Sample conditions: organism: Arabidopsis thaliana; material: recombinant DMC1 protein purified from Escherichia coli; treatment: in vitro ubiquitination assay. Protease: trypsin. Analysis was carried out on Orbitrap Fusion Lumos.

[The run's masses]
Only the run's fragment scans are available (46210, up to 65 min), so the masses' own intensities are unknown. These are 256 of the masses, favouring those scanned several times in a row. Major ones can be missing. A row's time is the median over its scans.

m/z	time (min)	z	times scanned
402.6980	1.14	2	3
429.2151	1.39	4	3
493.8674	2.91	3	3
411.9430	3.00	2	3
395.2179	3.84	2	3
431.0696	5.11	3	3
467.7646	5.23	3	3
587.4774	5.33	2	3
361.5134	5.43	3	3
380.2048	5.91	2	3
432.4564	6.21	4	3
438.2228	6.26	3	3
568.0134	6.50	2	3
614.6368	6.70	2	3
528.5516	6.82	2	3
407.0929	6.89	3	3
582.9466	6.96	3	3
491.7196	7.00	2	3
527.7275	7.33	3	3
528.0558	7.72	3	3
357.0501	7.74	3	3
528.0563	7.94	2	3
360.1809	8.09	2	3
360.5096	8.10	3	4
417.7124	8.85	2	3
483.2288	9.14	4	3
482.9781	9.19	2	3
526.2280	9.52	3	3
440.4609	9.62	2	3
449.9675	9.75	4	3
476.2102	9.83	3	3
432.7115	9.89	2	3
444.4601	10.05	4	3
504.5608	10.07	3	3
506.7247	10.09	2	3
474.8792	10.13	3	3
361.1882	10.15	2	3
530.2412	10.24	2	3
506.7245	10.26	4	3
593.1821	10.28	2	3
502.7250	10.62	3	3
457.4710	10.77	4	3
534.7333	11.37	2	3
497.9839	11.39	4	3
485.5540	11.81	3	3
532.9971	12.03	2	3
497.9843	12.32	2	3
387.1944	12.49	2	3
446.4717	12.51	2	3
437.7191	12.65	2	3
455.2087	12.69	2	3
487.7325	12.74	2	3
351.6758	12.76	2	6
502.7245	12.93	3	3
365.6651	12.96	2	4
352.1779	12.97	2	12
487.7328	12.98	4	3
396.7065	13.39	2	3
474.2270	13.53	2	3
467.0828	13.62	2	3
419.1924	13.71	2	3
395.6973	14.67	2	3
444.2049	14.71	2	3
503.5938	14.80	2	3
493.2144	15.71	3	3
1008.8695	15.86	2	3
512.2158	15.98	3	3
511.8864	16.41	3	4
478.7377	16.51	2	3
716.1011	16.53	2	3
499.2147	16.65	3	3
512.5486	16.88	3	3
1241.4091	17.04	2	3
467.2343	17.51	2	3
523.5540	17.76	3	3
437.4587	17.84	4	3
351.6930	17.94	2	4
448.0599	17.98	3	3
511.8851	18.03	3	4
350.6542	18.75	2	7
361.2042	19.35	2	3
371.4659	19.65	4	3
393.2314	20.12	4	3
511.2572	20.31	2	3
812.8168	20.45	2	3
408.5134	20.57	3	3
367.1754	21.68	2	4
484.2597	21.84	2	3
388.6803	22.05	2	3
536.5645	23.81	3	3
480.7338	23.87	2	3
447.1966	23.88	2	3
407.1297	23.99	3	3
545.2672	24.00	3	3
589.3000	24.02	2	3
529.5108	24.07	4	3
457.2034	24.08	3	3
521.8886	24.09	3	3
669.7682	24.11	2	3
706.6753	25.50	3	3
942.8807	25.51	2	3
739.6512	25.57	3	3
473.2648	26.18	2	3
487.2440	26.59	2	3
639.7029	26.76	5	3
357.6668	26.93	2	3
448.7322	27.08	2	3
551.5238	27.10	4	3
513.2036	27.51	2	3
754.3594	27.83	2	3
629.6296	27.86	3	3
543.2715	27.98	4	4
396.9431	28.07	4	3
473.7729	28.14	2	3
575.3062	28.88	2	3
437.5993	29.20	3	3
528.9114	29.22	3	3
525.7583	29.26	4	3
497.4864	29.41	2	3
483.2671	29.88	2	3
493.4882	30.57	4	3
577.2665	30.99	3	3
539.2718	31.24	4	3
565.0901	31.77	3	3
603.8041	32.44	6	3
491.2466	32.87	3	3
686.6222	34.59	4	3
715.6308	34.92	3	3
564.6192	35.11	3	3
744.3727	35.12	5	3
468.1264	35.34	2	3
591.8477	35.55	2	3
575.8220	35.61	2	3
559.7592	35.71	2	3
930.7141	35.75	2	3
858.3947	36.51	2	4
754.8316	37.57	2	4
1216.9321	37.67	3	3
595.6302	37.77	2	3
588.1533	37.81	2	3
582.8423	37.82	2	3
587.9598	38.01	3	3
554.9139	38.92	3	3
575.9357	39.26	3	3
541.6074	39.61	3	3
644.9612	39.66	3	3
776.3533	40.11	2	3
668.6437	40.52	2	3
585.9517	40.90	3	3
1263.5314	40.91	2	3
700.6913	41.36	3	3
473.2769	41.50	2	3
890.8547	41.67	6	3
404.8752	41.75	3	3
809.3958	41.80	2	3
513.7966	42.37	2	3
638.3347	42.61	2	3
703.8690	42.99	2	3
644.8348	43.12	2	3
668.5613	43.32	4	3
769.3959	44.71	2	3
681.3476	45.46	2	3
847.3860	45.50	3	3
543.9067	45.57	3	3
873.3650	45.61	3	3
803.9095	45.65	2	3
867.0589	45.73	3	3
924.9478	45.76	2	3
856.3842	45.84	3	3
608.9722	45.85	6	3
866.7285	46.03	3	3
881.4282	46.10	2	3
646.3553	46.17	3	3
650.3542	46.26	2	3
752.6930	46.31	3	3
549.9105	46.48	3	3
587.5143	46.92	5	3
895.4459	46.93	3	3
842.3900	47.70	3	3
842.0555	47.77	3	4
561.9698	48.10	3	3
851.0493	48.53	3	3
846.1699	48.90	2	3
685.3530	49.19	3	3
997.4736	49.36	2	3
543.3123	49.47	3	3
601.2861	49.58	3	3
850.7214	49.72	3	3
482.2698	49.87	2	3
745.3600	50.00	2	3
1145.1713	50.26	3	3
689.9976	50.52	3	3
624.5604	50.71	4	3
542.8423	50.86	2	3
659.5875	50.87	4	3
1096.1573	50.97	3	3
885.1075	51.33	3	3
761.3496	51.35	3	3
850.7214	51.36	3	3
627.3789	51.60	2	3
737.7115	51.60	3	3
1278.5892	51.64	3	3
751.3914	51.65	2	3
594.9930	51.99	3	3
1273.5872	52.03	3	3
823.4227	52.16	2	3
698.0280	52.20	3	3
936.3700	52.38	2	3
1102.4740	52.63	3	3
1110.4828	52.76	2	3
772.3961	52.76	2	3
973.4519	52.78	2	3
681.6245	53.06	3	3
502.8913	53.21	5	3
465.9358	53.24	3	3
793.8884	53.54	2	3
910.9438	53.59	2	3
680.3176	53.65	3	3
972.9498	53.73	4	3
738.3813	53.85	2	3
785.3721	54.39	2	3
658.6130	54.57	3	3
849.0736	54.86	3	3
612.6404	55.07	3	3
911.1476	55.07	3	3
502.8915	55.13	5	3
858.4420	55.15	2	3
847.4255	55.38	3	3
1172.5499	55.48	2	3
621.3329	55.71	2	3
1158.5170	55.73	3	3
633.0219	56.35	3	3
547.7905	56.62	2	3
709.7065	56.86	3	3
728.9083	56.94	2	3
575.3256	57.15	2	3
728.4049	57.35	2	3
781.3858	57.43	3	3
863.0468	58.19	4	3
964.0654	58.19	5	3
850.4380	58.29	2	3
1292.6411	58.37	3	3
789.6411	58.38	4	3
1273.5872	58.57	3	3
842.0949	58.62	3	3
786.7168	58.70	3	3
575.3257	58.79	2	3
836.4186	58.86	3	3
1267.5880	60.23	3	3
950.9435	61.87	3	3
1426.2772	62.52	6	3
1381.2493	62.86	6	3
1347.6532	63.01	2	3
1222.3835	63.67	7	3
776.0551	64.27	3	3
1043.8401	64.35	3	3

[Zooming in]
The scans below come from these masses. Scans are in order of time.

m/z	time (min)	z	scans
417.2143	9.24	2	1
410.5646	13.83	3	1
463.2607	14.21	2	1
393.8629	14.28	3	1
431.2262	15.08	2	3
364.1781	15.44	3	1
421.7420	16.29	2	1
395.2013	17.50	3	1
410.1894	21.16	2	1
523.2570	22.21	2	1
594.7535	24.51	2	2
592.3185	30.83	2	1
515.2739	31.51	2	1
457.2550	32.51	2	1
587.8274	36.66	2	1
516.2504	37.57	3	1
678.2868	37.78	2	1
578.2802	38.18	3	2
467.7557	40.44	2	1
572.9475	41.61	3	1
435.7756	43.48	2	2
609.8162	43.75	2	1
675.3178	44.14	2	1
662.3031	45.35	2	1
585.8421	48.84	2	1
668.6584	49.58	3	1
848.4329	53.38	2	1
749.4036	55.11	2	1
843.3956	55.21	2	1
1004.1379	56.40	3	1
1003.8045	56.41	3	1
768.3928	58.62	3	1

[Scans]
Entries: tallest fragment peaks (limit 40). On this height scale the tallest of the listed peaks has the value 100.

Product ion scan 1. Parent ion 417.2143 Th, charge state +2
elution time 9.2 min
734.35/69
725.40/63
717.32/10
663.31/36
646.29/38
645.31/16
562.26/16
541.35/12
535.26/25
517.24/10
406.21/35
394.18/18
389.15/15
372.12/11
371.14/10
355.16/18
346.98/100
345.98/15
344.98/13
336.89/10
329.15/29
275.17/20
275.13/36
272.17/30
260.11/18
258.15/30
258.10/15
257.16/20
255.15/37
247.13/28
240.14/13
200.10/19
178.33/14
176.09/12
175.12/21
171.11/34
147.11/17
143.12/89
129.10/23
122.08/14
Candidates, best first:
* VAQEMQK (99%)
Matched peaks:
734.35/69 "y_6"
725.40/63 "none"
717.32/10 "y_6-NH3"
663.31/36 "y_5"
646.29/38 "y_5-NH3"
645.31/16 "y_5-H2O"
562.26/16 "none"
541.35/12 "none"
535.26/25 "y_4"
517.24/10 "y_4-H2O"
406.21/35 "y_3"
394.18/18 "none"
389.15/15 "int QEM"
372.12/11 "none"
371.14/10 "int QEM-H2O"
355.16/18 "none"
346.98/100 "none"
345.98/15 "none"
344.98/13 "none"
336.89/10 "none"
329.15/29 "int AQE"
275.17/20 "y_2"
275.13/36 "none"
272.17/30 "none"
260.11/18 "int MQ"
258.15/30 "y_2-NH3"
258.10/15 "none"
257.16/20 "y_2-H2O"
255.15/37 "none"
247.13/28 "none"
240.14/13 "none"
200.10/19 "int AQ"
178.33/14 "none"
176.09/12 "none"
175.12/21 "none"
171.11/34 "b_2"
147.11/17 "y_1"
143.12/89 "a_2"
129.10/23 "y_1-H2O"
122.08/14 "none"

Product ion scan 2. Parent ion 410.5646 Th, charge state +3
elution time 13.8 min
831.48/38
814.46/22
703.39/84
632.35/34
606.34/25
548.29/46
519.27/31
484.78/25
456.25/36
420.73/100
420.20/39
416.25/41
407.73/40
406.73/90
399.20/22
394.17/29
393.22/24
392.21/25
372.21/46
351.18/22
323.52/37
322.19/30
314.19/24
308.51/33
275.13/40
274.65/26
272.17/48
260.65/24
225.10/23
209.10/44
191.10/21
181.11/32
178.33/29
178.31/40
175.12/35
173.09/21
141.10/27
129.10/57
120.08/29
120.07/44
Candidates, best first:
* KPAGGHVLAHAAT (85%)
Matched peaks:
831.48/38 "b_9"
814.46/22 "b_9-NH3"
703.39/84 "none"
632.35/34 "none"
606.34/25 "none"
548.29/46 "b_6"
519.27/31 "int PAGGHV"
484.78/25 "b_10++"
456.25/36 "none"
420.73/100 "none"
420.20/39 "int PAGGH"
416.25/41 "b_9++"
407.73/40 "b_9-NH3++"
406.73/90 "none"
399.20/22 "y_4"
394.17/29 "none"
393.22/24 "b_5-H2O"
392.21/25 "none"
372.21/46 "none"
351.18/22 "int GGHV"
323.52/37 "none"
322.19/30 "int LAH"
314.19/24 "none"
308.51/33 "none"
275.13/40 "none"
274.65/26 "b_6++"
272.17/48 "none"
260.65/24 "none"
225.10/23 "none"
209.10/44 "none"
191.10/21 "y_2"
181.11/32 "none"
178.33/29 "none"
178.31/40 "none"
175.12/35 "none"
173.09/21 "y_2-H2O"
141.10/27 "none"
129.10/57 "none"
120.08/29 "none"
120.07/44 "y_1"

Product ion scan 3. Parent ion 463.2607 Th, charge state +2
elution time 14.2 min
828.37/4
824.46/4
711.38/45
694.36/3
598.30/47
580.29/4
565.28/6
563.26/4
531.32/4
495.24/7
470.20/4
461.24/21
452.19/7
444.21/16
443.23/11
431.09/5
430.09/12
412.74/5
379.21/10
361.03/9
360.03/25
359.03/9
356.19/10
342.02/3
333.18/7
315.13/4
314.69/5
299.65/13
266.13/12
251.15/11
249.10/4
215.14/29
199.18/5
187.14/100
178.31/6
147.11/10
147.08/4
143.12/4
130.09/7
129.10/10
Candidates, best first:
* TLIHQGEK (99%)
Matched peaks:
828.37/4 "none"
824.46/4 "y_7"
711.38/45 "y_6"
694.36/3 "y_6-NH3"
598.30/47 "y_5"
580.29/4 "y_5-H2O"
565.28/6 "none"
563.26/4 "none"
531.32/4 "none"
495.24/7 "none"
470.20/4 "none"
461.24/21 "y_4"
452.19/7 "int HQGE"
444.21/16 "y_4-NH3"
443.23/11 "y_4-H2O"
431.09/5 "none"
430.09/12 "none"
412.74/5 "y_7++"
379.21/10 "int IHQ"
361.03/9 "none"
360.03/25 "none"
359.03/9 "none"
356.19/10 "y_6++"
342.02/3 "none"
333.18/7 "y_3"
315.13/4 "int QGE"
314.69/5 "none"
299.65/13 "y_5++"
266.13/12 "int HQ"
251.15/11 "int IH"
249.10/4 "none"
215.14/29 "b_2"
199.18/5 "none"
187.14/100 "a_2"
178.31/6 "none"
147.11/10 "y_1"
147.08/4 "none"
143.12/4 "none"
130.09/7 "y_1-NH3"
129.10/10 "y_1-H2O"

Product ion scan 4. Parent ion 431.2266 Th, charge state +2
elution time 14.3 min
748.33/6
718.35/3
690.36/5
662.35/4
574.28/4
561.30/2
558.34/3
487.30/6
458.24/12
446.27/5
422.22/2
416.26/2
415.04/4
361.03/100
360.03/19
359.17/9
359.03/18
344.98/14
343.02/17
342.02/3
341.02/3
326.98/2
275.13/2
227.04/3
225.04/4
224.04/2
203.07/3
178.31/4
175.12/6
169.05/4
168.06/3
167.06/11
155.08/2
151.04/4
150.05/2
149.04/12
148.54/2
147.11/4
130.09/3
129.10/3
Candidates, best first:
* QATDSALR (90%)
Matched peaks:
748.33/6 "none"
718.35/3 "none"
690.36/5 "none"
662.35/4 "y_6"
574.28/4 "none"
561.30/2 "y_5"
558.34/3 "none"
487.30/6 "none"
458.24/12 "none"
446.27/5 "y_4"
422.22/2 "prec-H2O++"
416.26/2 "none"
415.04/4 "none"
361.03/100 "none"
360.03/19 "none"
359.17/9 "none"
359.03/18 "none"
344.98/14 "none"
343.02/17 "none"
342.02/3 "none"
341.02/3 "none"
326.98/2 "none"
275.13/2 "none"
227.04/3 "none"
225.04/4 "none"
224.04/2 "none"
203.07/3 "none"
178.31/4 "none"
175.12/6 "y_1"
169.05/4 "none"
168.06/3 "none"
167.06/11 "none"
155.08/2 "none"
151.04/4 "none"
150.05/2 "none"
149.04/12 "none"
148.54/2 "none"
147.11/4 "none"
130.09/3 "none"
129.10/3 "none"

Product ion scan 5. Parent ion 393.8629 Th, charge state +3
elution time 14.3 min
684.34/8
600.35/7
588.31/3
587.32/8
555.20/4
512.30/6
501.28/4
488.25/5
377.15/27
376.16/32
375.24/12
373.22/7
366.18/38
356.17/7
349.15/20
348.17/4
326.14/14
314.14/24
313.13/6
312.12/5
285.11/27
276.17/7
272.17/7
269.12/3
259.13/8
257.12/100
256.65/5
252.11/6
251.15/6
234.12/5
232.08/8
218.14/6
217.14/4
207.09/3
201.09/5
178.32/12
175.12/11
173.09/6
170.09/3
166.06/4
Candidates, best first:
* LHNMGDHVTR (99%)
Matched peaks:
684.34/8 "y_6"
600.35/7 "none"
588.31/3 "none"
587.32/8 "none"
555.20/4 "none"
512.30/6 "y_4"
501.28/4 "none"
488.25/5 "none"
377.15/27 "none"
376.16/32 "none"
375.24/12 "y_3"
373.22/7 "none"
366.18/38 "none"
356.17/7 "y_9+++"
349.15/20 "none"
348.17/4 "b_3-NH3"
326.14/14 "none"
314.14/24 "none"
313.13/6 "none"
312.12/5 "none"
285.11/27 "none"
276.17/7 "y_2"
272.17/7 "none"
269.12/3 "none"
259.13/8 "none"
257.12/100 "none"
256.65/5 "y_4++"
252.11/6 "none"
251.15/6 "b_2"
234.12/5 "none"
232.08/8 "none"
218.14/6 "none"
217.14/4 "none"
207.09/3 "none"
201.09/5 "none"
178.32/12 "none"
175.12/11 "y_1"
173.09/6 "none"
170.09/3 "none"
166.06/4 "none"

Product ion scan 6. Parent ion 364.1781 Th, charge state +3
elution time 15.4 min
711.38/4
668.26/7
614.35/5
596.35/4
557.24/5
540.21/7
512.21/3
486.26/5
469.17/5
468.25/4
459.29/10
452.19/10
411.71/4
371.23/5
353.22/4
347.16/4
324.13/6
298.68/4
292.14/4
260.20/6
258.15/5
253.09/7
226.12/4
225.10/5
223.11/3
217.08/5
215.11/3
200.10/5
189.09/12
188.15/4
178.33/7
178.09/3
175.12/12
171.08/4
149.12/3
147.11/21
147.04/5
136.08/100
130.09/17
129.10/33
Candidates, best first:
* YSEDHAQIK (99%)
Matched peaks:
711.38/4 "y_6"
668.26/7 "none"
614.35/5 "none"
596.35/4 "y_5"
557.24/5 "none"
540.21/7 "none"
512.21/3 "none"
486.26/5 "none"
469.17/5 "int SEDH"
468.25/4 "none"
459.29/10 "y_4"
452.19/10 "int DHAQ"
411.71/4 "y_7-H2O++"
371.23/5 "y_3-NH3"
353.22/4 "none"
347.16/4 "none"
324.13/6 "int DHA"
298.68/4 "y_5++"
292.14/4 "none"
260.20/6 "y_2"
258.15/5 "none"
253.09/7 "int DH"
226.12/4 "none"
225.10/5 "int DH-CO"
223.11/3 "a_2"
217.08/5 "int SE"
215.11/3 "none"
200.10/5 "int AQ"
189.09/12 "int SE-CO"
188.15/4 "none"
178.33/7 "none"
178.09/3 "none"
175.12/12 "none"
171.08/4 "none"
149.12/3 "none"
147.11/21 "y_1"
147.04/5 "none"
136.08/100 "immonium Y"
130.09/17 "y_1-NH3"
129.10/33 "y_1-H2O"

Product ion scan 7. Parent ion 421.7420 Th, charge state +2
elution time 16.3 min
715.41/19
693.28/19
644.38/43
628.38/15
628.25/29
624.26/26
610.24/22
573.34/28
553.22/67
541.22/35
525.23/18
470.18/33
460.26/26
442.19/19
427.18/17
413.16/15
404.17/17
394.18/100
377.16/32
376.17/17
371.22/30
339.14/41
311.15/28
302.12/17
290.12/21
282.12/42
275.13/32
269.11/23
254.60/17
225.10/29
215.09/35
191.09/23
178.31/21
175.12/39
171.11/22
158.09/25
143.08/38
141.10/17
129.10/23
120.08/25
Candidates, best first:
* TPALGQQK (85%)
Matched peaks:
715.41/19 "none"
693.28/19 "none"
644.38/43 "y_6"
628.38/15 "none"
628.25/29 "none"
624.26/26 "none"
610.24/22 "none"
573.34/28 "y_5"
553.22/67 "none"
541.22/35 "none"
525.23/18 "none"
470.18/33 "none"
460.26/26 "y_4"
442.19/19 "none"
427.18/17 "none"
413.16/15 "none"
404.17/17 "none"
394.18/100 "none"
377.16/32 "none"
376.17/17 "none"
371.22/30 "y_7++"
339.14/41 "none"
311.15/28 "none"
302.12/17 "none"
290.12/21 "none"
282.12/42 "none"
275.13/32 "none"
269.11/23 "none"
254.60/17 "none"
225.10/29 "none"
215.09/35 "none"
191.09/23 "none"
178.31/21 "none"
175.12/39 "none"
171.11/22 "a_2"
158.09/25 "none"
143.08/38 "none"
141.10/17 "none"
129.10/23 "y_1-H2O"
120.08/25 "none"

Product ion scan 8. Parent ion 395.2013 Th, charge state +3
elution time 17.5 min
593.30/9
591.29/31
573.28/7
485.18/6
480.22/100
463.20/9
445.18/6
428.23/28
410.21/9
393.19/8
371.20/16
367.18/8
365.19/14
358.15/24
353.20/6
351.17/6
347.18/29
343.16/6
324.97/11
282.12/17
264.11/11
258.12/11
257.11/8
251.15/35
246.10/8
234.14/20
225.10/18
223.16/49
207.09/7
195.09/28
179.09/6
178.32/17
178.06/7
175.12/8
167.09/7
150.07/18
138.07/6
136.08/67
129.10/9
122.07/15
Candidates, best first:
* HINDLYGHSK (99%)
Matched peaks:
593.30/9 "b_5"
591.29/31 "y_5"
573.28/7 "y_5-H2O"
485.18/6 "none"
480.22/100 "b_4"
463.20/9 "b_4-NH3"
445.18/6 "none"
428.23/28 "y_4"
410.21/9 "y_4-H2O"
393.19/8 "none"
371.20/16 "y_3"
367.18/8 "none"
365.19/14 "b_3"
358.15/24 "int YGH"
353.20/6 "y_3-H2O"
351.17/6 "none"
347.18/29 "b_3-H2O"
343.16/6 "int IND"
324.97/11 "none"
282.12/17 "int GHS"
264.11/11 "int GHS-H2O"
258.12/11 "none"
257.11/8 "none"
251.15/35 "b_2"
246.10/8 "none"
234.14/20 "y_2"
225.10/18 "int HS"
223.16/49 "a_2"
207.09/7 "int HS-H2O"
195.09/28 "int GH"
179.09/6 "none"
178.32/17 "none"
178.06/7 "none"
175.12/8 "none"
167.09/7 "int GH-CO"
150.07/18 "none"
138.07/6 "none"
136.08/67 "immonium Y"
129.10/9 "y_1-H2O"
122.07/15 "none"

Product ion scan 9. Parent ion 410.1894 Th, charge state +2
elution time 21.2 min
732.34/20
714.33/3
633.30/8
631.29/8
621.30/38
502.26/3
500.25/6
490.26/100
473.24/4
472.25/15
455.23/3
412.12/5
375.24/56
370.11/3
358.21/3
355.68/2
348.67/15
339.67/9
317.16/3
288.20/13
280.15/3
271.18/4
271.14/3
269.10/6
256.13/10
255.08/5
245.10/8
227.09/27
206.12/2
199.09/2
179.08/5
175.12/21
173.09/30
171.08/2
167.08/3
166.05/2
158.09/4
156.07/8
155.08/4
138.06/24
Candidates, best first:
* (pyro)-QM(ox)GESLR (30%)
Matched peaks:
732.34/20 "none"
714.33/3 "none"
633.30/8 "none"
631.29/8 "none"
621.30/38 "none"
502.26/3 "none"
500.25/6 "none"
490.26/100 "none"
473.24/4 "none"
472.25/15 "none"
455.23/3 "none"
412.12/5 "none"
375.24/56 "y_3"
370.11/3 "none"
358.21/3 "y_3-NH3"
355.68/2 "none"
348.67/15 "none"
339.67/9 "none"
317.16/3 "none"
288.20/13 "y_2"
280.15/3 "none"
271.18/4 "y_2-NH3"
271.14/3 "none"
269.10/6 "none"
256.13/10 "none"
255.08/5 "none"
245.10/8 "none"
227.09/27 "none"
206.12/2 "none"
199.09/2 "none"
179.08/5 "none"
175.12/21 "y_1"
173.09/30 "none"
171.08/2 "none"
167.08/3 "none"
166.05/2 "none"
158.09/4 "y_1-NH3"
156.07/8 "none"
155.08/4 "none"
138.06/24 "none"

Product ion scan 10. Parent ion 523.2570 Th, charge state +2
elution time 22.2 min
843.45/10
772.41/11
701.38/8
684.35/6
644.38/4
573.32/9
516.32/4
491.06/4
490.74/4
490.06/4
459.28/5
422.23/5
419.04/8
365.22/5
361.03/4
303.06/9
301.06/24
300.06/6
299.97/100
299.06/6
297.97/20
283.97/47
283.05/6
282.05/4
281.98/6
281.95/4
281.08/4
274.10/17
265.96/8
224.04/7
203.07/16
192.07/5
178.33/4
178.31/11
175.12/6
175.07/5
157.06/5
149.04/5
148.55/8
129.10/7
Candidates, best first:
* SDAAQAHFAK (99%)
Matched peaks:
843.45/10 "y_8"
772.41/11 "y_7"
701.38/8 "y_6"
684.35/6 "y_6-NH3"
644.38/4 "none"
573.32/9 "y_5"
516.32/4 "none"
491.06/4 "none"
490.74/4 "none"
490.06/4 "none"
459.28/5 "none"
422.23/5 "y_8++"
419.04/8 "none"
365.22/5 "y_3"
361.03/4 "none"
303.06/9 "none"
301.06/24 "none"
300.06/6 "none"
299.97/100 "none"
299.06/6 "none"
297.97/20 "none"
283.97/47 "none"
283.05/6 "none"
282.05/4 "none"
281.98/6 "none"
281.95/4 "none"
281.08/4 "none"
274.10/17 "b_3"
265.96/8 "none"
224.04/7 "none"
203.07/16 "b_2"
192.07/5 "none"
178.33/4 "none"
178.31/11 "none"
175.12/6 "none"
175.07/5 "a_2"
157.06/5 "none"
149.04/5 "none"
148.55/8 "none"
129.10/7 "y_1-H2O"

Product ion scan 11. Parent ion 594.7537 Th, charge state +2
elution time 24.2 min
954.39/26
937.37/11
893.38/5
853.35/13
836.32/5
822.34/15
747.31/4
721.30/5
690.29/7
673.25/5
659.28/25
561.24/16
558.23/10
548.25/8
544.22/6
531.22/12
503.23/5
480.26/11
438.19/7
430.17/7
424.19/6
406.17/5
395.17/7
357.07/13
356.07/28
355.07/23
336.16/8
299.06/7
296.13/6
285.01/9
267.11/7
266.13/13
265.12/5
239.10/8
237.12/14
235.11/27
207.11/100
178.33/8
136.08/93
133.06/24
Candidates, best first:
* AYTYEHQYN (99%)
Matched peaks:
954.39/26 "y_7"
937.37/11 "y_7-NH3"
893.38/5 "b_7"
853.35/13 "y_6"
836.32/5 "y_6-NH3"
822.34/15 "none"
747.31/4 "b_6-H2O"
721.30/5 "none"
690.29/7 "y_5"
673.25/5 "y_5-NH3"
659.28/25 "none"
561.24/16 "y_4"
558.23/10 "int YEHQ"
548.25/8 "none"
544.22/6 "y_4-NH3"
531.22/12 "int TYEH"
503.23/5 "none"
480.26/11 "none"
438.19/7 "b_7-H2O++"
430.17/7 "int YEH"
424.19/6 "y_3"
406.17/5 "y_3-H2O"
395.17/7 "int EHQ"
357.07/13 "none"
356.07/28 "none"
355.07/23 "none"
336.16/8 "b_3"
299.06/7 "none"
296.13/6 "y_2"
285.01/9 "none"
267.11/7 "int EH"
266.13/13 "int HQ"
265.12/5 "int YT"
239.10/8 "none"
237.12/14 "int YT-CO"
235.11/27 "b_2"
207.11/100 "a_2"
178.33/8 "none"
136.08/93 "immonium Y"
133.06/24 "y_1"

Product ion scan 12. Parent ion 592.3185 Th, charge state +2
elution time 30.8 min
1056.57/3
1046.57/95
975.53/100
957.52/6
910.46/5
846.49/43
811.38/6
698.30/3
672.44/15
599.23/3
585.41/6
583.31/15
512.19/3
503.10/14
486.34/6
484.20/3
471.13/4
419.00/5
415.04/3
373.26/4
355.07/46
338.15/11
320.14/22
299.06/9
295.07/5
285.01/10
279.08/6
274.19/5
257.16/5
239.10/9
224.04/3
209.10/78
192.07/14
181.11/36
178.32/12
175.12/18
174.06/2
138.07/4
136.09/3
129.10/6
Candidates, best first:
* HAEC(pam)SVLVVR (99%)
Matched peaks:
1056.57/3 "none"
1046.57/95 "y_9"
975.53/100 "y_8"
957.52/6 "y_8-H2O"
910.46/5 "b_8"
846.49/43 "y_7"
811.38/6 "b_7"
698.30/3 "b_6"
672.44/15 "y_6"
599.23/3 "none"
585.41/6 "y_5"
583.31/15 "prec-H2O++"
512.19/3 "b_4"
503.10/14 "none"
486.34/6 "y_4"
484.20/3 "a_4"
471.13/4 "none"
419.00/5 "none"
415.04/3 "none"
373.26/4 "y_3"
355.07/46 "none"
338.15/11 "b_3"
320.14/22 "b_3-H2O"
299.06/9 "none"
295.07/5 "none"
285.01/10 "none"
279.08/6 "none"
274.19/5 "y_2"
257.16/5 "y_2-NH3"
239.10/9 "none"
224.04/3 "none"
209.10/78 "b_2"
192.07/14 "none"
181.11/36 "a_2"
178.32/12 "none"
175.12/18 "y_1"
174.06/2 "none"
138.07/4 "none"
136.09/3 "none"
129.10/6 "none"

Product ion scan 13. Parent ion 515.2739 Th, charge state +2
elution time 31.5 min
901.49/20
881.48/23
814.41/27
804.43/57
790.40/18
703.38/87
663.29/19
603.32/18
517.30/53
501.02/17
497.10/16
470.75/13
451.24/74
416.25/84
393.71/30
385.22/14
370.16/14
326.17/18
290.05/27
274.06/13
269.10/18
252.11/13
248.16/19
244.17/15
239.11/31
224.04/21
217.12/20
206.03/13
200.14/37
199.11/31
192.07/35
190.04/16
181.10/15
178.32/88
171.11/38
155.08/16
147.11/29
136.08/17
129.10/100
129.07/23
Candidates, best first:
* AGPTWTPTAK (99%)
Matched peaks:
901.49/20 "y_8"
881.48/23 "none"
814.41/27 "none"
804.43/57 "y_7"
790.40/18 "none"
703.38/87 "y_6"
663.29/19 "none"
603.32/18 "none"
517.30/53 "y_5"
501.02/17 "none"
497.10/16 "none"
470.75/13 "y_9-H2O++"
451.24/74 "y_8++"
416.25/84 "y_4"
393.71/30 "y_7-H2O++"
385.22/14 "none"
370.16/14 "none"
326.17/18 "none"
290.05/27 "none"
274.06/13 "none"
269.10/18 "none"
252.11/13 "none"
248.16/19 "none"
244.17/15 "none"
239.11/31 "none"
224.04/21 "none"
217.12/20 "none"
206.03/13 "none"
200.14/37 "y_2-H2O"
199.11/31 "none"
192.07/35 "none"
190.04/16 "none"
181.10/15 "none"
178.32/88 "none"
171.11/38 "none"
155.08/16 "none"
147.11/29 "y_1"
136.08/17 "none"
129.10/100 "y_1-H2O"
129.07/23 "b_2"

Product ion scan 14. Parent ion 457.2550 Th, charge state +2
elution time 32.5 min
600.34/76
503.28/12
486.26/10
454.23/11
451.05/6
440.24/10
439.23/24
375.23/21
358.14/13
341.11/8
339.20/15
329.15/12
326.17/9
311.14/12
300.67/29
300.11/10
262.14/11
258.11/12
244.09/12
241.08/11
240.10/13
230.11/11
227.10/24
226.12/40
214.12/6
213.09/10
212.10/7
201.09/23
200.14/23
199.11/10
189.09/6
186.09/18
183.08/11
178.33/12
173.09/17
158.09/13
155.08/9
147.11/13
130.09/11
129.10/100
Candidates, best first:
* EAIPQIDK (99%)
Matched peaks:
600.34/76 "y_5"
503.28/12 "y_4"
486.26/10 "y_4-NH3"
454.23/11 "none"
451.05/6 "none"
440.24/10 "none"
439.23/24 "none"
375.23/21 "y_3"
358.14/13 "none"
341.11/8 "none"
339.20/15 "int IPQ"
329.15/12 "none"
326.17/9 "none"
311.14/12 "none"
300.67/29 "y_5++"
300.11/10 "none"
262.14/11 "y_2"
258.11/12 "none"
244.09/12 "none"
241.08/11 "none"
240.10/13 "none"
230.11/11 "none"
227.10/24 "none"
226.12/40 "none"
214.12/6 "none"
213.09/10 "none"
212.10/7 "none"
201.09/23 "b_2"
200.14/23 "none"
199.11/10 "none"
189.09/6 "none"
186.09/18 "none"
183.08/11 "b_2-H2O"
178.33/12 "none"
173.09/17 "a_2"
158.09/13 "none"
155.08/9 "none"
147.11/13 "y_1"
130.09/11 "y_1-NH3"
129.10/100 "y_1-H2O"

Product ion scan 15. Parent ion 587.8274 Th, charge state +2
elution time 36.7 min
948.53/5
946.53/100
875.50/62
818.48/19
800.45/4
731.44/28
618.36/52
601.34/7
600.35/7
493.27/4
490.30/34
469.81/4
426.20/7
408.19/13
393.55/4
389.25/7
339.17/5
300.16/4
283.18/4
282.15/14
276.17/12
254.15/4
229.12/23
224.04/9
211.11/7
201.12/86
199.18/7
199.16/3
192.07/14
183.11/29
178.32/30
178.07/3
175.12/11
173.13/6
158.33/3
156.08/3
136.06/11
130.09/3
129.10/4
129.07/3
Candidates, best first:
* EVAGSIQTLTR (99%)
Matched peaks:
948.53/5 "none"
946.53/100 "y_9"
875.50/62 "y_8"
818.48/19 "y_7"
800.45/4 "none"
731.44/28 "y_6"
618.36/52 "y_5"
601.34/7 "y_5-NH3"
600.35/7 "y_5-H2O"
493.27/4 "none"
490.30/34 "y_4"
469.81/4 "none"
426.20/7 "b_5-H2O"
408.19/13 "none"
393.55/4 "none"
389.25/7 "y_3"
339.17/5 "b_4-H2O"
300.16/4 "b_3"
283.18/4 "none"
282.15/14 "b_3-H2O"
276.17/12 "y_2"
254.15/4 "none"
229.12/23 "b_2"
224.04/9 "none"
211.11/7 "b_2-H2O"
201.12/86 "a_2"
199.18/7 "none"
199.16/3 "none"
192.07/14 "none"
183.11/29 "none"
178.32/30 "none"
178.07/3 "none"
175.12/11 "y_1"
173.13/6 "none"
158.33/3 "none"
156.08/3 "none"
136.06/11 "none"
130.09/3 "none"
129.10/4 "none"
129.07/3 "int AG"

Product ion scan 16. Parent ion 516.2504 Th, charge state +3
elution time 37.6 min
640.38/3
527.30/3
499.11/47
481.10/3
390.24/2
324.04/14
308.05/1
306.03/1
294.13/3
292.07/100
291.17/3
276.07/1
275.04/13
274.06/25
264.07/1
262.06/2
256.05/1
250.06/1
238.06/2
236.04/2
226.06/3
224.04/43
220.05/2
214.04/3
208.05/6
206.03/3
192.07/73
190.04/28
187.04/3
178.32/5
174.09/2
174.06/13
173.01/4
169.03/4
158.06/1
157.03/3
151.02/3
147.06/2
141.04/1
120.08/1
Candidates, best first:
* C(pam)FENDNIIHVSGK (90%)
Matched peaks:
640.38/3 "y_6"
527.30/3 "y_5"
499.11/47 "none"
481.10/3 "none"
390.24/2 "y_4"
324.04/14 "none"
308.05/1 "none"
306.03/1 "none"
294.13/3 "a_2"
292.07/100 "none"
291.17/3 "y_3"
276.07/1 "none"
275.04/13 "none"
274.06/25 "none"
264.07/1 "none"
262.06/2 "none"
256.05/1 "none"
250.06/1 "none"
238.06/2 "none"
236.04/2 "none"
226.06/3 "none"
224.04/43 "none"
220.05/2 "none"
214.04/3 "none"
208.05/6 "none"
206.03/3 "none"
192.07/73 "none"
190.04/28 "none"
187.04/3 "none"
178.32/5 "none"
174.09/2 "none"
174.06/13 "none"
173.01/4 "none"
169.03/4 "none"
158.06/1 "none"
157.03/3 "none"
151.02/3 "none"
147.06/2 "a_1"
141.04/1 "none"
120.08/1 "immonium F"

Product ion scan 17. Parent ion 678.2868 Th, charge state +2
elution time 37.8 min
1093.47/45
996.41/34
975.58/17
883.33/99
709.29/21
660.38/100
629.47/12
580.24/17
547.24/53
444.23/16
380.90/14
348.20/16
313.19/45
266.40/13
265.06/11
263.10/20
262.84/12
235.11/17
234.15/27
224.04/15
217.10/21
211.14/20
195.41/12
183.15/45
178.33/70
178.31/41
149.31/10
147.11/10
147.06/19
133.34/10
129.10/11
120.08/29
Candidates, best first:
* FDPLC(pam)EGC(pam)DSK (99%)
Matched peaks:
1093.47/45 "y_9"
996.41/34 "y_8"
975.58/17 "none"
883.33/99 "y_7"
709.29/21 "y_6"
660.38/100 "none"
629.47/12 "none"
580.24/17 "y_5"
547.24/53 "y_9++"
444.23/16 "none"
380.90/14 "none"
348.20/16 "none"
313.19/45 "none"
266.40/13 "none"
265.06/11 "none"
263.10/20 "b_2"
262.84/12 "none"
235.11/17 "a_2"
234.15/27 "y_2"
224.04/15 "none"
217.10/21 "none"
211.14/20 "int PL"
195.41/12 "none"
183.15/45 "int PL-CO"
178.33/70 "none"
178.31/41 "none"
149.31/10 "none"
147.11/10 "y_1"
147.06/19 "none"
133.34/10 "none"
129.10/11 "y_1-H2O"
120.08/29 "immonium F"

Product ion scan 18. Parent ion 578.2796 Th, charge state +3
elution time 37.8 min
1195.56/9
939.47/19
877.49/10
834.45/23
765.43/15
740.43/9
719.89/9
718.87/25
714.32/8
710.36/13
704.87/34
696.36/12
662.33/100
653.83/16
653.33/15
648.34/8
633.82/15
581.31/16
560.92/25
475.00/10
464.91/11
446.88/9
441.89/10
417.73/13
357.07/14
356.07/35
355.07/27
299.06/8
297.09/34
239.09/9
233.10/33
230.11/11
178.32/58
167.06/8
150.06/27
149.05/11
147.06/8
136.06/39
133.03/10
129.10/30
Candidates, best first:
* KLQEAGIHTC(pam)NGLM(ox)M (90%)
Matched peaks:
1195.56/9 "none"
939.47/19 "none"
877.49/10 "b_8"
834.45/23 "none"
765.43/15 "none"
740.43/9 "b_7"
719.89/9 "none"
718.87/25 "b_13++"
714.32/8 "none"
710.36/13 "b_13-NH3++"
704.87/34 "none"
696.36/12 "none"
662.33/100 "b_12++"
653.83/16 "b_12-H2O++ iso1"
653.33/15 "b_12-H2O++"
648.34/8 "none"
633.82/15 "b_11++"
581.31/16 "none"
560.92/25 "none"
475.00/10 "none"
464.91/11 "none"
446.88/9 "none"
441.89/10 "none"
417.73/13 "none"
357.07/14 "none"
356.07/35 "none"
355.07/27 "none"
299.06/8 "none"
297.09/34 "y_2"
239.09/9 "none"
233.10/33 "y_2-CH4SO"
230.11/11 "none"
178.32/58 "none"
167.06/8 "none"
150.06/27 "y_1"
149.05/11 "none"
147.06/8 "none"
136.06/39 "none"
133.03/10 "none"
129.10/30 "none"

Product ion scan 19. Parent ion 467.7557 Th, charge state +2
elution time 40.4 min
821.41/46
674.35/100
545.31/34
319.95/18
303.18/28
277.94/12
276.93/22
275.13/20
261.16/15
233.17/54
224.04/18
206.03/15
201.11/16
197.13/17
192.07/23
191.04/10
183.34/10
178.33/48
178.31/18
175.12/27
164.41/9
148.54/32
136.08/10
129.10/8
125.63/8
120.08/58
Candidates, best first:
* LFELEQR (98%)
Matched peaks:
821.41/46 "y_6"
674.35/100 "y_5"
545.31/34 "y_4"
319.95/18 "none"
303.18/28 "y_2"
277.94/12 "none"
276.93/22 "none"
275.13/20 "none"
261.16/15 "b_2"
233.17/54 "a_2"
224.04/18 "none"
206.03/15 "none"
201.11/16 "none"
197.13/17 "none"
192.07/23 "none"
191.04/10 "none"
183.34/10 "none"
178.33/48 "none"
178.31/18 "none"
175.12/27 "y_1"
164.41/9 "none"
148.54/32 "none"
136.08/10 "none"
129.10/8 "none"
125.63/8 "none"
120.08/58 "immonium F"

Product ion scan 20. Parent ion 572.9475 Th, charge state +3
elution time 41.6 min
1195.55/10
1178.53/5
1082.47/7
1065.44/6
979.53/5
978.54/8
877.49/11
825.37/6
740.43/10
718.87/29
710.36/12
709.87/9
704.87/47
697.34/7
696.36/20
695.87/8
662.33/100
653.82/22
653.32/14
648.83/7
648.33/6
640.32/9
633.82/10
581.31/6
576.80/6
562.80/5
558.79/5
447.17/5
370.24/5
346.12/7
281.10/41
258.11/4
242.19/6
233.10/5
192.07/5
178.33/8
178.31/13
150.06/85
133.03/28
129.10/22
Compared with scan 18, the neutral mass is about 16.00 Da lighter. Shared peaks include that scan's b_7, b_8, b_11++, b_12++, b_13++ and y_1. Moved by the same mass: that scan's y_2 to 281.10.
Candidates, best first:
* KLQEAGIHTC(pam)NGLMM (99%)
Matched peaks:
1195.55/10 "none"
1178.53/5 "none"
1082.47/7 "none"
1065.44/6 "none"
979.53/5 "none"
978.54/8 "b_9"
877.49/11 "b_8"
825.37/6 "none"
740.43/10 "b_7"
718.87/29 "b_13++"
710.36/12 "b_13-NH3++"
709.87/9 "b_13-H2O++"
704.87/47 "none"
697.34/7 "none"
696.36/20 "none"
695.87/8 "none"
662.33/100 "b_12++"
653.82/22 "b_12-NH3++"
653.32/14 "b_12-H2O++"
648.83/7 "none"
648.33/6 "none"
640.32/9 "none"
633.82/10 "b_11++"
581.31/6 "none"
576.80/6 "b_10++"
562.80/5 "none"
558.79/5 "none"
447.17/5 "int TC(pam)NG"
370.24/5 "b_3"
346.12/7 "int C(pam)NG"
281.10/41 "y_2"
258.11/4 "int QE"
242.19/6 "b_2"
233.10/5 "none"
192.07/5 "none"
178.33/8 "none"
178.31/13 "none"
150.06/85 "y_1"
133.03/28 "none"
129.10/22 "none"

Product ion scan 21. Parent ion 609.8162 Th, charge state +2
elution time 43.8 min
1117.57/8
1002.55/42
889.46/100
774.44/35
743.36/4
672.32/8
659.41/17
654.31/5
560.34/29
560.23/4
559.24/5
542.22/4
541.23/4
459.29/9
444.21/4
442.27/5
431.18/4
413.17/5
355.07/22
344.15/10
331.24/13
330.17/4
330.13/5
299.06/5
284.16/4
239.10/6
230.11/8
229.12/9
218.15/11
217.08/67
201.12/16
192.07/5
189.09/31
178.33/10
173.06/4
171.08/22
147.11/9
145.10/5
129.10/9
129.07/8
Candidates, best first:
* TDIDDVTQLAK (99%)
Matched peaks:
1117.57/8 "y_10"
1002.55/42 "y_9"
889.46/100 "y_8"
774.44/35 "y_7"
743.36/4 "none"
672.32/8 "none"
659.41/17 "y_6"
654.31/5 "none"
560.34/29 "y_5"
560.23/4 "none"
559.24/5 "none"
542.22/4 "b_5-H2O"
541.23/4 "none"
459.29/9 "y_4"
444.21/4 "int DVTQ"
442.27/5 "y_4-NH3"
431.18/4 "int DDVT"
413.17/5 "none"
355.07/22 "none"
344.15/10 "int DID"
331.24/13 "y_3"
330.17/4 "b_3"
330.13/5 "int DDV"
299.06/5 "none"
284.16/4 "none"
239.10/6 "none"
230.11/8 "int TQ"
229.12/9 "int DI"
218.15/11 "y_2"
217.08/67 "b_2"
201.12/16 "y_2-NH3"
192.07/5 "none"
189.09/31 "a_2"
178.33/10 "none"
173.06/4 "none"
171.08/22 "none"
147.11/9 "y_1"
145.10/5 "none"
129.10/9 "y_1-H2O"
129.07/8 "none"

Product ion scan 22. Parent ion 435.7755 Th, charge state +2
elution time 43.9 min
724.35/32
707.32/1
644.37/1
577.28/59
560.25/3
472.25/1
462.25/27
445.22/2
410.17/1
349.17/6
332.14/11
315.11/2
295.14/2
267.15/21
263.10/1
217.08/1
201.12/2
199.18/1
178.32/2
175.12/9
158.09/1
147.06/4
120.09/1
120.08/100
Candidates, best first:
* LLVLDAAR (45%)
Matched peaks:
724.35/32 "none"
707.32/1 "none"
644.37/1 "y_6"
577.28/59 "none"
560.25/3 "none"
472.25/1 "none"
462.25/27 "none"
445.22/2 "none"
410.17/1 "none"
349.17/6 "none"
332.14/11 "none"
315.11/2 "none"
295.14/2 "none"
267.15/21 "none"
263.10/1 "none"
217.08/1 "none"
201.12/2 "none"
199.18/1 "a_2"
178.32/2 "none"
175.12/9 "y_1"
158.09/1 "y_1-NH3"
147.06/4 "none"
120.09/1 "none"
120.08/100 "none"

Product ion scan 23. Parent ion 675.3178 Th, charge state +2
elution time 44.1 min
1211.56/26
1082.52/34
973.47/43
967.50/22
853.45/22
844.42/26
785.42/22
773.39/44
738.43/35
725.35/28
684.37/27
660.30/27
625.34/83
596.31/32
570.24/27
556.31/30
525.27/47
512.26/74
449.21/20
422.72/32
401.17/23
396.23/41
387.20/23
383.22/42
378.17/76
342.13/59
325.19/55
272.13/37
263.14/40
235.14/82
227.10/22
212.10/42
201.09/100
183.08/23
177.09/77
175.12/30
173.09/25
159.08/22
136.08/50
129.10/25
Candidates, best first:
* VYDAPNLAEAEAS (99%)
Matched peaks:
1211.56/26 "none"
1082.52/34 "none"
973.47/43 "b_9"
967.50/22 "none"
853.45/22 "none"
844.42/26 "b_8"
785.42/22 "none"
773.39/44 "b_7"
738.43/35 "none"
725.35/28 "none"
684.37/27 "none"
660.30/27 "b_6"
625.34/83 "none"
596.31/32 "int PNLAEA"
570.24/27 "none"
556.31/30 "none"
525.27/47 "int PNLAE"
512.26/74 "none"
449.21/20 "b_4"
422.72/32 "none"
401.17/23 "int AEAE"
396.23/41 "int APNL"
387.20/23 "none"
383.22/42 "none"
378.17/76 "b_3"
342.13/59 "none"
325.19/55 "int PNL"
272.13/37 "int AEA"
263.14/40 "b_2"
235.14/82 "a_2"
227.10/22 "none"
212.10/42 "none"
201.09/100 "none"
183.08/23 "none"
177.09/77 "y_2"
175.12/30 "none"
173.09/25 "none"
159.08/22 "y_2-H2O"
136.08/50 "immonium Y"
129.10/25 "none"

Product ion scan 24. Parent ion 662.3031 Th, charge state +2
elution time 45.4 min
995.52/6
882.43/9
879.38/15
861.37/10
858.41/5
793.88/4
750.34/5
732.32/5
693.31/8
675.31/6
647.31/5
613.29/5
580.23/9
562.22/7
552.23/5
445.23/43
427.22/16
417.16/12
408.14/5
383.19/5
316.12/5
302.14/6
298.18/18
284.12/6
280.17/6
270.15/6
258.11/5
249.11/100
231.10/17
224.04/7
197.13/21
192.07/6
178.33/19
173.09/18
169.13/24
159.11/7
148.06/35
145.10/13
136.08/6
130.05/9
Candidates, best first:
* TAEDYLGEPVTE (99%)
Matched peaks:
995.52/6 "none"
882.43/9 "none"
879.38/15 "b_8"
861.37/10 "b_8-H2O"
858.41/5 "none"
793.88/4 "none"
750.34/5 "b_7"
732.32/5 "b_7-H2O"
693.31/8 "b_6"
675.31/6 "b_6-H2O"
647.31/5 "none"
613.29/5 "y_6-H2O"
580.23/9 "b_5"
562.22/7 "b_5-H2O"
552.23/5 "a_5"
445.23/43 "y_4"
427.22/16 "y_4-H2O"
417.16/12 "b_4"
408.14/5 "int EDY"
383.19/5 "int GEPV"
316.12/5 "int AED"
302.14/6 "b_3"
298.18/18 "int PVT"
284.12/6 "b_3-H2O"
280.17/6 "int PVT-H2O"
270.15/6 "none"
258.11/5 "none"
249.11/100 "y_2"
231.10/17 "y_2-H2O"
224.04/7 "none"
197.13/21 "int PV"
192.07/6 "none"
178.33/19 "none"
173.09/18 "b_2"
169.13/24 "int PV-CO"
159.11/7 "none"
148.06/35 "y_1"
145.10/13 "a_2"
136.08/6 "immonium Y"
130.05/9 "y_1-H2O"

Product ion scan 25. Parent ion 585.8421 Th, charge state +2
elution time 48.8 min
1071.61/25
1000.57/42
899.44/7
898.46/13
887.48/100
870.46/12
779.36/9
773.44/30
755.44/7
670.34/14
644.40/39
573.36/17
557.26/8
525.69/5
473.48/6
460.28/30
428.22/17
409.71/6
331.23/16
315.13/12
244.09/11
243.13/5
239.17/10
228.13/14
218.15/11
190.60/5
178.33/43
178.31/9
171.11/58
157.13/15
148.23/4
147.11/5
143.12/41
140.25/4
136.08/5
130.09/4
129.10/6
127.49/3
Candidates, best first:
* VAINEAIELAK (99%)
Matched peaks:
1071.61/25 "y_10"
1000.57/42 "y_9"
899.44/7 "none"
898.46/13 "none"
887.48/100 "y_8"
870.46/12 "y_8-NH3"
779.36/9 "none"
773.44/30 "y_7"
755.44/7 "none"
670.34/14 "none"
644.40/39 "y_6"
573.36/17 "y_5"
557.26/8 "none"
525.69/5 "none"
473.48/6 "none"
460.28/30 "y_4"
428.22/17 "int AINE"
409.71/6 "none"
331.23/16 "y_3"
315.13/12 "int NEA"
244.09/11 "int NE"
243.13/5 "int IE"
239.17/10 "none"
228.13/14 "int IN"
218.15/11 "y_2"
190.60/5 "none"
178.33/43 "none"
178.31/9 "none"
171.11/58 "b_2"
157.13/15 "none"
148.23/4 "none"
147.11/5 "y_1"
143.12/41 "a_2"
140.25/4 "none"
136.08/5 "none"
130.09/4 "y_1-NH3"
129.10/6 "y_1-H2O"
127.49/3 "none"

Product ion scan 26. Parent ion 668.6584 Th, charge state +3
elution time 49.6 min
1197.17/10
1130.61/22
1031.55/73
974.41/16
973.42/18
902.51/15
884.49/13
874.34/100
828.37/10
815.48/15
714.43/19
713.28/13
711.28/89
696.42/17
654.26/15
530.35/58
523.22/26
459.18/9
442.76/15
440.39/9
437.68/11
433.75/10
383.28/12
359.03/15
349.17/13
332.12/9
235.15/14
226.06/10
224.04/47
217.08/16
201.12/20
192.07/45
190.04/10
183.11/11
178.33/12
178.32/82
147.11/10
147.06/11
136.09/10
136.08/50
Candidates, best first:
* RIIFPSTSEVYGMC(pam)SDK (99%)
Matched peaks:
1197.17/10 "none"
1130.61/22 "b_10"
1031.55/73 "b_9"
974.41/16 "none"
973.42/18 "y_8"
902.51/15 "b_8"
884.49/13 "none"
874.34/100 "y_7"
828.37/10 "none"
815.48/15 "b_7"
714.43/19 "b_6"
713.28/13 "none"
711.28/89 "y_6"
696.42/17 "b_6-H2O"
654.26/15 "y_5"
530.35/58 "b_4"
523.22/26 "y_4"
459.18/9 "none"
442.76/15 "b_8-H2O++"
440.39/9 "none"
437.68/11 "y_7++"
433.75/10 "none"
383.28/12 "b_3"
359.03/15 "none"
349.17/13 "y_3"
332.12/9 "none"
235.15/14 "none"
226.06/10 "none"
224.04/47 "none"
217.08/16 "int SE"
201.12/20 "none"
192.07/45 "none"
190.04/10 "none"
183.11/11 "none"
178.33/12 "none"
178.32/82 "none"
147.11/10 "y_1"
147.06/11 "none"
136.09/10 "none"
136.08/50 "immonium Y"

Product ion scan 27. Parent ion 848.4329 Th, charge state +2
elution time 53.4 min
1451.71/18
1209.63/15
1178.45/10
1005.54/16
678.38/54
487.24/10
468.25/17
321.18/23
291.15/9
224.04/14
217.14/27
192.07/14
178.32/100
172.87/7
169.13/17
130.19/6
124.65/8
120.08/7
Candidates, best first:
* LMGGGAGFAQQPLFSSK (90%)
Matched peaks:
1451.71/18 "none"
1209.63/15 "y_11"
1178.45/10 "none"
1005.54/16 "y_9"
678.38/54 "y_6"
487.24/10 "none"
468.25/17 "y_4"
321.18/23 "y_3"
291.15/9 "none"
224.04/14 "none"
217.14/27 "a_2"
192.07/14 "none"
178.32/100 "none"
172.87/7 "none"
169.13/17 "none"
130.19/6 "none"
124.65/8 "none"
120.08/7 "immonium F"

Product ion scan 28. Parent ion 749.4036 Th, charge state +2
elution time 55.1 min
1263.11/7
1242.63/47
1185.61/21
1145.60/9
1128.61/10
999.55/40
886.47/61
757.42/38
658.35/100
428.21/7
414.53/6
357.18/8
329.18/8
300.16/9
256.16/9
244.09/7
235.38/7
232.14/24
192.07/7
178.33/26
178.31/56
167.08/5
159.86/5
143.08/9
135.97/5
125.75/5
Candidates, best first:
* AALGGEIEVPTLDGR (99%)
Matched peaks:
1263.11/7 "none"
1242.63/47 "y_12"
1185.61/21 "y_11"
1145.60/9 "none"
1128.61/10 "none"
999.55/40 "y_9"
886.47/61 "y_8"
757.42/38 "y_7"
658.35/100 "y_6"
428.21/7 "none"
414.53/6 "none"
357.18/8 "int LGGE"
329.18/8 "none"
300.16/9 "int GEI"
256.16/9 "b_3"
244.09/7 "int GGE"
235.38/7 "none"
232.14/24 "y_2"
192.07/7 "none"
178.33/26 "none"
178.31/56 "none"
167.08/5 "none"
159.86/5 "none"
143.08/9 "b_2"
135.97/5 "none"
125.75/5 "none"

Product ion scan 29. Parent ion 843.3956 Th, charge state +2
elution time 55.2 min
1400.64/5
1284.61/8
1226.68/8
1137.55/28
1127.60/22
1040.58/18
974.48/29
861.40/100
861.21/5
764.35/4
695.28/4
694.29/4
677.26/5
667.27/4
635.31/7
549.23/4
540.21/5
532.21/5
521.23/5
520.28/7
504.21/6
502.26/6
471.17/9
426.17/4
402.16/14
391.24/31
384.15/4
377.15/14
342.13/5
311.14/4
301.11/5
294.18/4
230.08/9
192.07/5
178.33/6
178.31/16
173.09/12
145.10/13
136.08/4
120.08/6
Candidates, best first:
* TANDFYIPEDEPFK (90%)
Matched peaks:
1400.64/5 "none"
1284.61/8 "y_10"
1226.68/8 "none"
1137.55/28 "y_9"
1127.60/22 "none"
1040.58/18 "none"
974.48/29 "y_8"
861.40/100 "y_7"
861.21/5 "none"
764.35/4 "y_6"
695.28/4 "none"
694.29/4 "b_6-H2O"
677.26/5 "none"
667.27/4 "none"
635.31/7 "y_5"
549.23/4 "b_5"
540.21/5 "int NDFY"
532.21/5 "b_5-NH3"
521.23/5 "a_5"
520.28/7 "y_4"
504.21/6 "none"
502.26/6 "y_4-H2O"
471.17/9 "int PEDE"
426.17/4 "int DFY"
402.16/14 "b_4"
391.24/31 "y_3"
384.15/4 "b_4-H2O"
377.15/14 "int NDF"
342.13/5 "int PED"
311.14/4 "int FY"
301.11/5 "int AND"
294.18/4 "y_2"
230.08/9 "int ND"
192.07/5 "none"
178.33/6 "none"
178.31/16 "none"
173.09/12 "b_2"
145.10/13 "a_2"
136.08/4 "immonium Y"
120.08/6 "immonium F"

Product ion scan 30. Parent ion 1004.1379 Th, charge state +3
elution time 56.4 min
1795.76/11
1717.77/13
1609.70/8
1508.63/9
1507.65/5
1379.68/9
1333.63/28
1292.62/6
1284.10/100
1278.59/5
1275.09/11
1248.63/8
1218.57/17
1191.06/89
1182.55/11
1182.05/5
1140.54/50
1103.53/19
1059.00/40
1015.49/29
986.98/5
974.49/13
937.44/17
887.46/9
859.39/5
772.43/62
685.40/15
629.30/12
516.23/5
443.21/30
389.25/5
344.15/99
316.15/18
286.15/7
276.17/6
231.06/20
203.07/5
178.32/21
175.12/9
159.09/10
Candidates, best first:
* DDIVWTYSGVRPLC(pam)DDESDSPQAITR isolated at M+1 (99%)
Matched peaks:
1795.76/11 "none"
1717.77/13 "y_15"
1609.70/8 "none"
1508.63/9 "none"
1507.65/5 "y_13"
1379.68/9 "none"
1333.63/28 "y_23++"
1292.62/6 "none"
1284.10/100 "y_22++"
1278.59/5 "none"
1275.09/11 "y_22-H2O++"
1248.63/8 "none"
1218.57/17 "y_11"
1191.06/89 "y_21++"
1182.55/11 "y_21-NH3++"
1182.05/5 "y_21-H2O++"
1140.54/50 "y_20++"
1103.53/19 "y_10"
1059.00/40 "y_19++"
1015.49/29 "y_18++"
986.98/5 "y_17++"
974.49/13 "y_9"
937.44/17 "y_16++"
887.46/9 "y_8"
859.39/5 "y_15++"
772.43/62 "y_7"
685.40/15 "y_6"
629.30/12 "b_5"
516.23/5 "none"
443.21/30 "b_4"
389.25/5 "y_3"
344.15/99 "b_3"
316.15/18 "a_3"
286.15/7 "int VW"
276.17/6 "y_2"
231.06/20 "b_2"
203.07/5 "a_2"
178.32/21 "none"
175.12/9 "y_1"
159.09/10 "immonium W"

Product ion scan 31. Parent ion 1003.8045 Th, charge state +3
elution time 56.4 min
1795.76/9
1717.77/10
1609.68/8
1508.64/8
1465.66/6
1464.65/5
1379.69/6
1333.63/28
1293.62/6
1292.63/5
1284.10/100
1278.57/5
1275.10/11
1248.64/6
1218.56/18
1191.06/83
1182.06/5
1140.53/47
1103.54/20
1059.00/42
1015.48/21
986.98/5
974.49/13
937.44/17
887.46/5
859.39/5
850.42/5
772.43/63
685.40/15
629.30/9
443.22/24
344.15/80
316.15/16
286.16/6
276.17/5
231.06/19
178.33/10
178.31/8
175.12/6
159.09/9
Candidates, best first:
* DDIVWTYSGVRPLC(pam)DDESDSPQAITR (99%)
Matched peaks:
1795.76/9 "none"
1717.77/10 "y_15"
1609.68/8 "none"
1508.64/8 "none"
1465.66/6 "none"
1464.65/5 "none"
1379.69/6 "none"
1333.63/28 "y_23++"
1293.62/6 "b_11 iso1"
1292.63/5 "b_11"
1284.10/100 "y_22++"
1278.57/5 "none"
1275.10/11 "y_22-H2O++"
1248.64/6 "none"
1218.56/18 "y_11"
1191.06/83 "y_21++"
1182.06/5 "y_21-H2O++"
1140.53/47 "y_20++"
1103.54/20 "y_10"
1059.00/42 "y_19++"
1015.48/21 "y_18++"
986.98/5 "y_17++"
974.49/13 "y_9"
937.44/17 "y_16++"
887.46/5 "y_8"
859.39/5 "y_15++"
850.42/5 "none"
772.43/63 "y_7"
685.40/15 "y_6"
629.30/9 "b_5"
443.22/24 "b_4"
344.15/80 "b_3"
316.15/16 "a_3"
286.16/6 "int VW"
276.17/5 "y_2"
231.06/19 "b_2"
178.33/10 "none"
178.31/8 "none"
175.12/6 "y_1"
159.09/9 "immonium W"

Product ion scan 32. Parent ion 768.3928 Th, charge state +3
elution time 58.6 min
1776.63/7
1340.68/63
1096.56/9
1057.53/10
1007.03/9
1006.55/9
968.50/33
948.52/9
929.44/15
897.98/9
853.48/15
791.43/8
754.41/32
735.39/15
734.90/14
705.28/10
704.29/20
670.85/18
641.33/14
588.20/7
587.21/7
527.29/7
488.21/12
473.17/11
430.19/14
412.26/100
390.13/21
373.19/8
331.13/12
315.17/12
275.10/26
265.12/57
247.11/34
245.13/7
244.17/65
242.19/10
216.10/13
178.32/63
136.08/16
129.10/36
Candidates, best first:
* EYDTNVLKPFQDVLNDPAPK (99%)
Matched peaks:
1776.63/7 "none"
1340.68/63 "y_12"
1096.56/9 "y_10"
1057.53/10 "none"
1007.03/9 "none"
1006.55/9 "none"
968.50/33 "y_9"
948.52/9 "y_17++"
929.44/15 "none"
897.98/9 "y_16++"
853.48/15 "y_8"
791.43/8 "y_14++"
754.41/32 "y_7"
735.39/15 "none"
734.90/14 "y_13++"
705.28/10 "b_6-NH3"
704.29/20 "b_6-H2O"
670.85/18 "y_12++"
641.33/14 "y_6"
588.20/7 "none"
587.21/7 "none"
527.29/7 "y_5"
488.21/12 "int PFQD"
473.17/11 "none"
430.19/14 "int DTNV"
412.26/100 "y_4"
390.13/21 "b_3-H2O"
373.19/8 "int PFQ"
331.13/12 "int DTN"
315.17/12 "int TNV"
275.10/26 "b_2-H2O"
265.12/57 "a_2"
247.11/34 "none"
245.13/7 "int PF"
244.17/65 "y_2"
242.19/10 "int LK"
216.10/13 "int TN"
178.32/63 "none"
136.08/16 "immonium Y"
129.10/36 "y_1-H2O"

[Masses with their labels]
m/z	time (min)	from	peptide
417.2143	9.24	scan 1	VAQEMQK
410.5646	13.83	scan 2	KPAGGHVLAHAAT
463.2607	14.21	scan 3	TLIHQGEK
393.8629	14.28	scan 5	LHNMGDHVTR
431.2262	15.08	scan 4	QATDSALR
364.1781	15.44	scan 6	YSEDHAQIK
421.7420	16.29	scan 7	TPALGQQK
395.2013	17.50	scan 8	HINDLYGHSK
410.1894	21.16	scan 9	(pyro)-QM(ox)GESLR (only a guess)
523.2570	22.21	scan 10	SDAAQAHFAK
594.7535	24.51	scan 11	AYTYEHQYN
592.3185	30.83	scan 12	HAEC(pam)SVLVVR
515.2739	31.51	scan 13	AGPTWTPTAK
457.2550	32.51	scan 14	EAIPQIDK
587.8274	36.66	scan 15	EVAGSIQTLTR
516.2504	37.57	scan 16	C(pam)FENDNIIHVSGK
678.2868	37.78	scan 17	FDPLC(pam)EGC(pam)DSK
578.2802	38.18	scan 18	KLQEAGIHTC(pam)NGLM(ox)M
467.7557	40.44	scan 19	LFELEQR
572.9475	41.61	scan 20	KLQEAGIHTC(pam)NGLMM
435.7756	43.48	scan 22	LLVLDAAR (only a guess)
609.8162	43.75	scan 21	TDIDDVTQLAK
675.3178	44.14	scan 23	VYDAPNLAEAEAS
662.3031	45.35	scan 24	TAEDYLGEPVTE
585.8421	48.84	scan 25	VAINEAIELAK
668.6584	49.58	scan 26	RIIFPSTSEVYGMC(pam)SDK
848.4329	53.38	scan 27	LMGGGAGFAQQPLFSSK
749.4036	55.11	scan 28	AALGGEIEVPTLDGR
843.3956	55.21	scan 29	TANDFYIPEDEPFK
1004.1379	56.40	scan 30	DDIVWTYSGVRPLC(pam)DDESDSPQAITR isolated at M+1
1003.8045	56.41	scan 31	DDIVWTYSGVRPLC(pam)DDESDSPQAITR
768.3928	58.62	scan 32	EYDTNVLKPFQDVLNDPAPK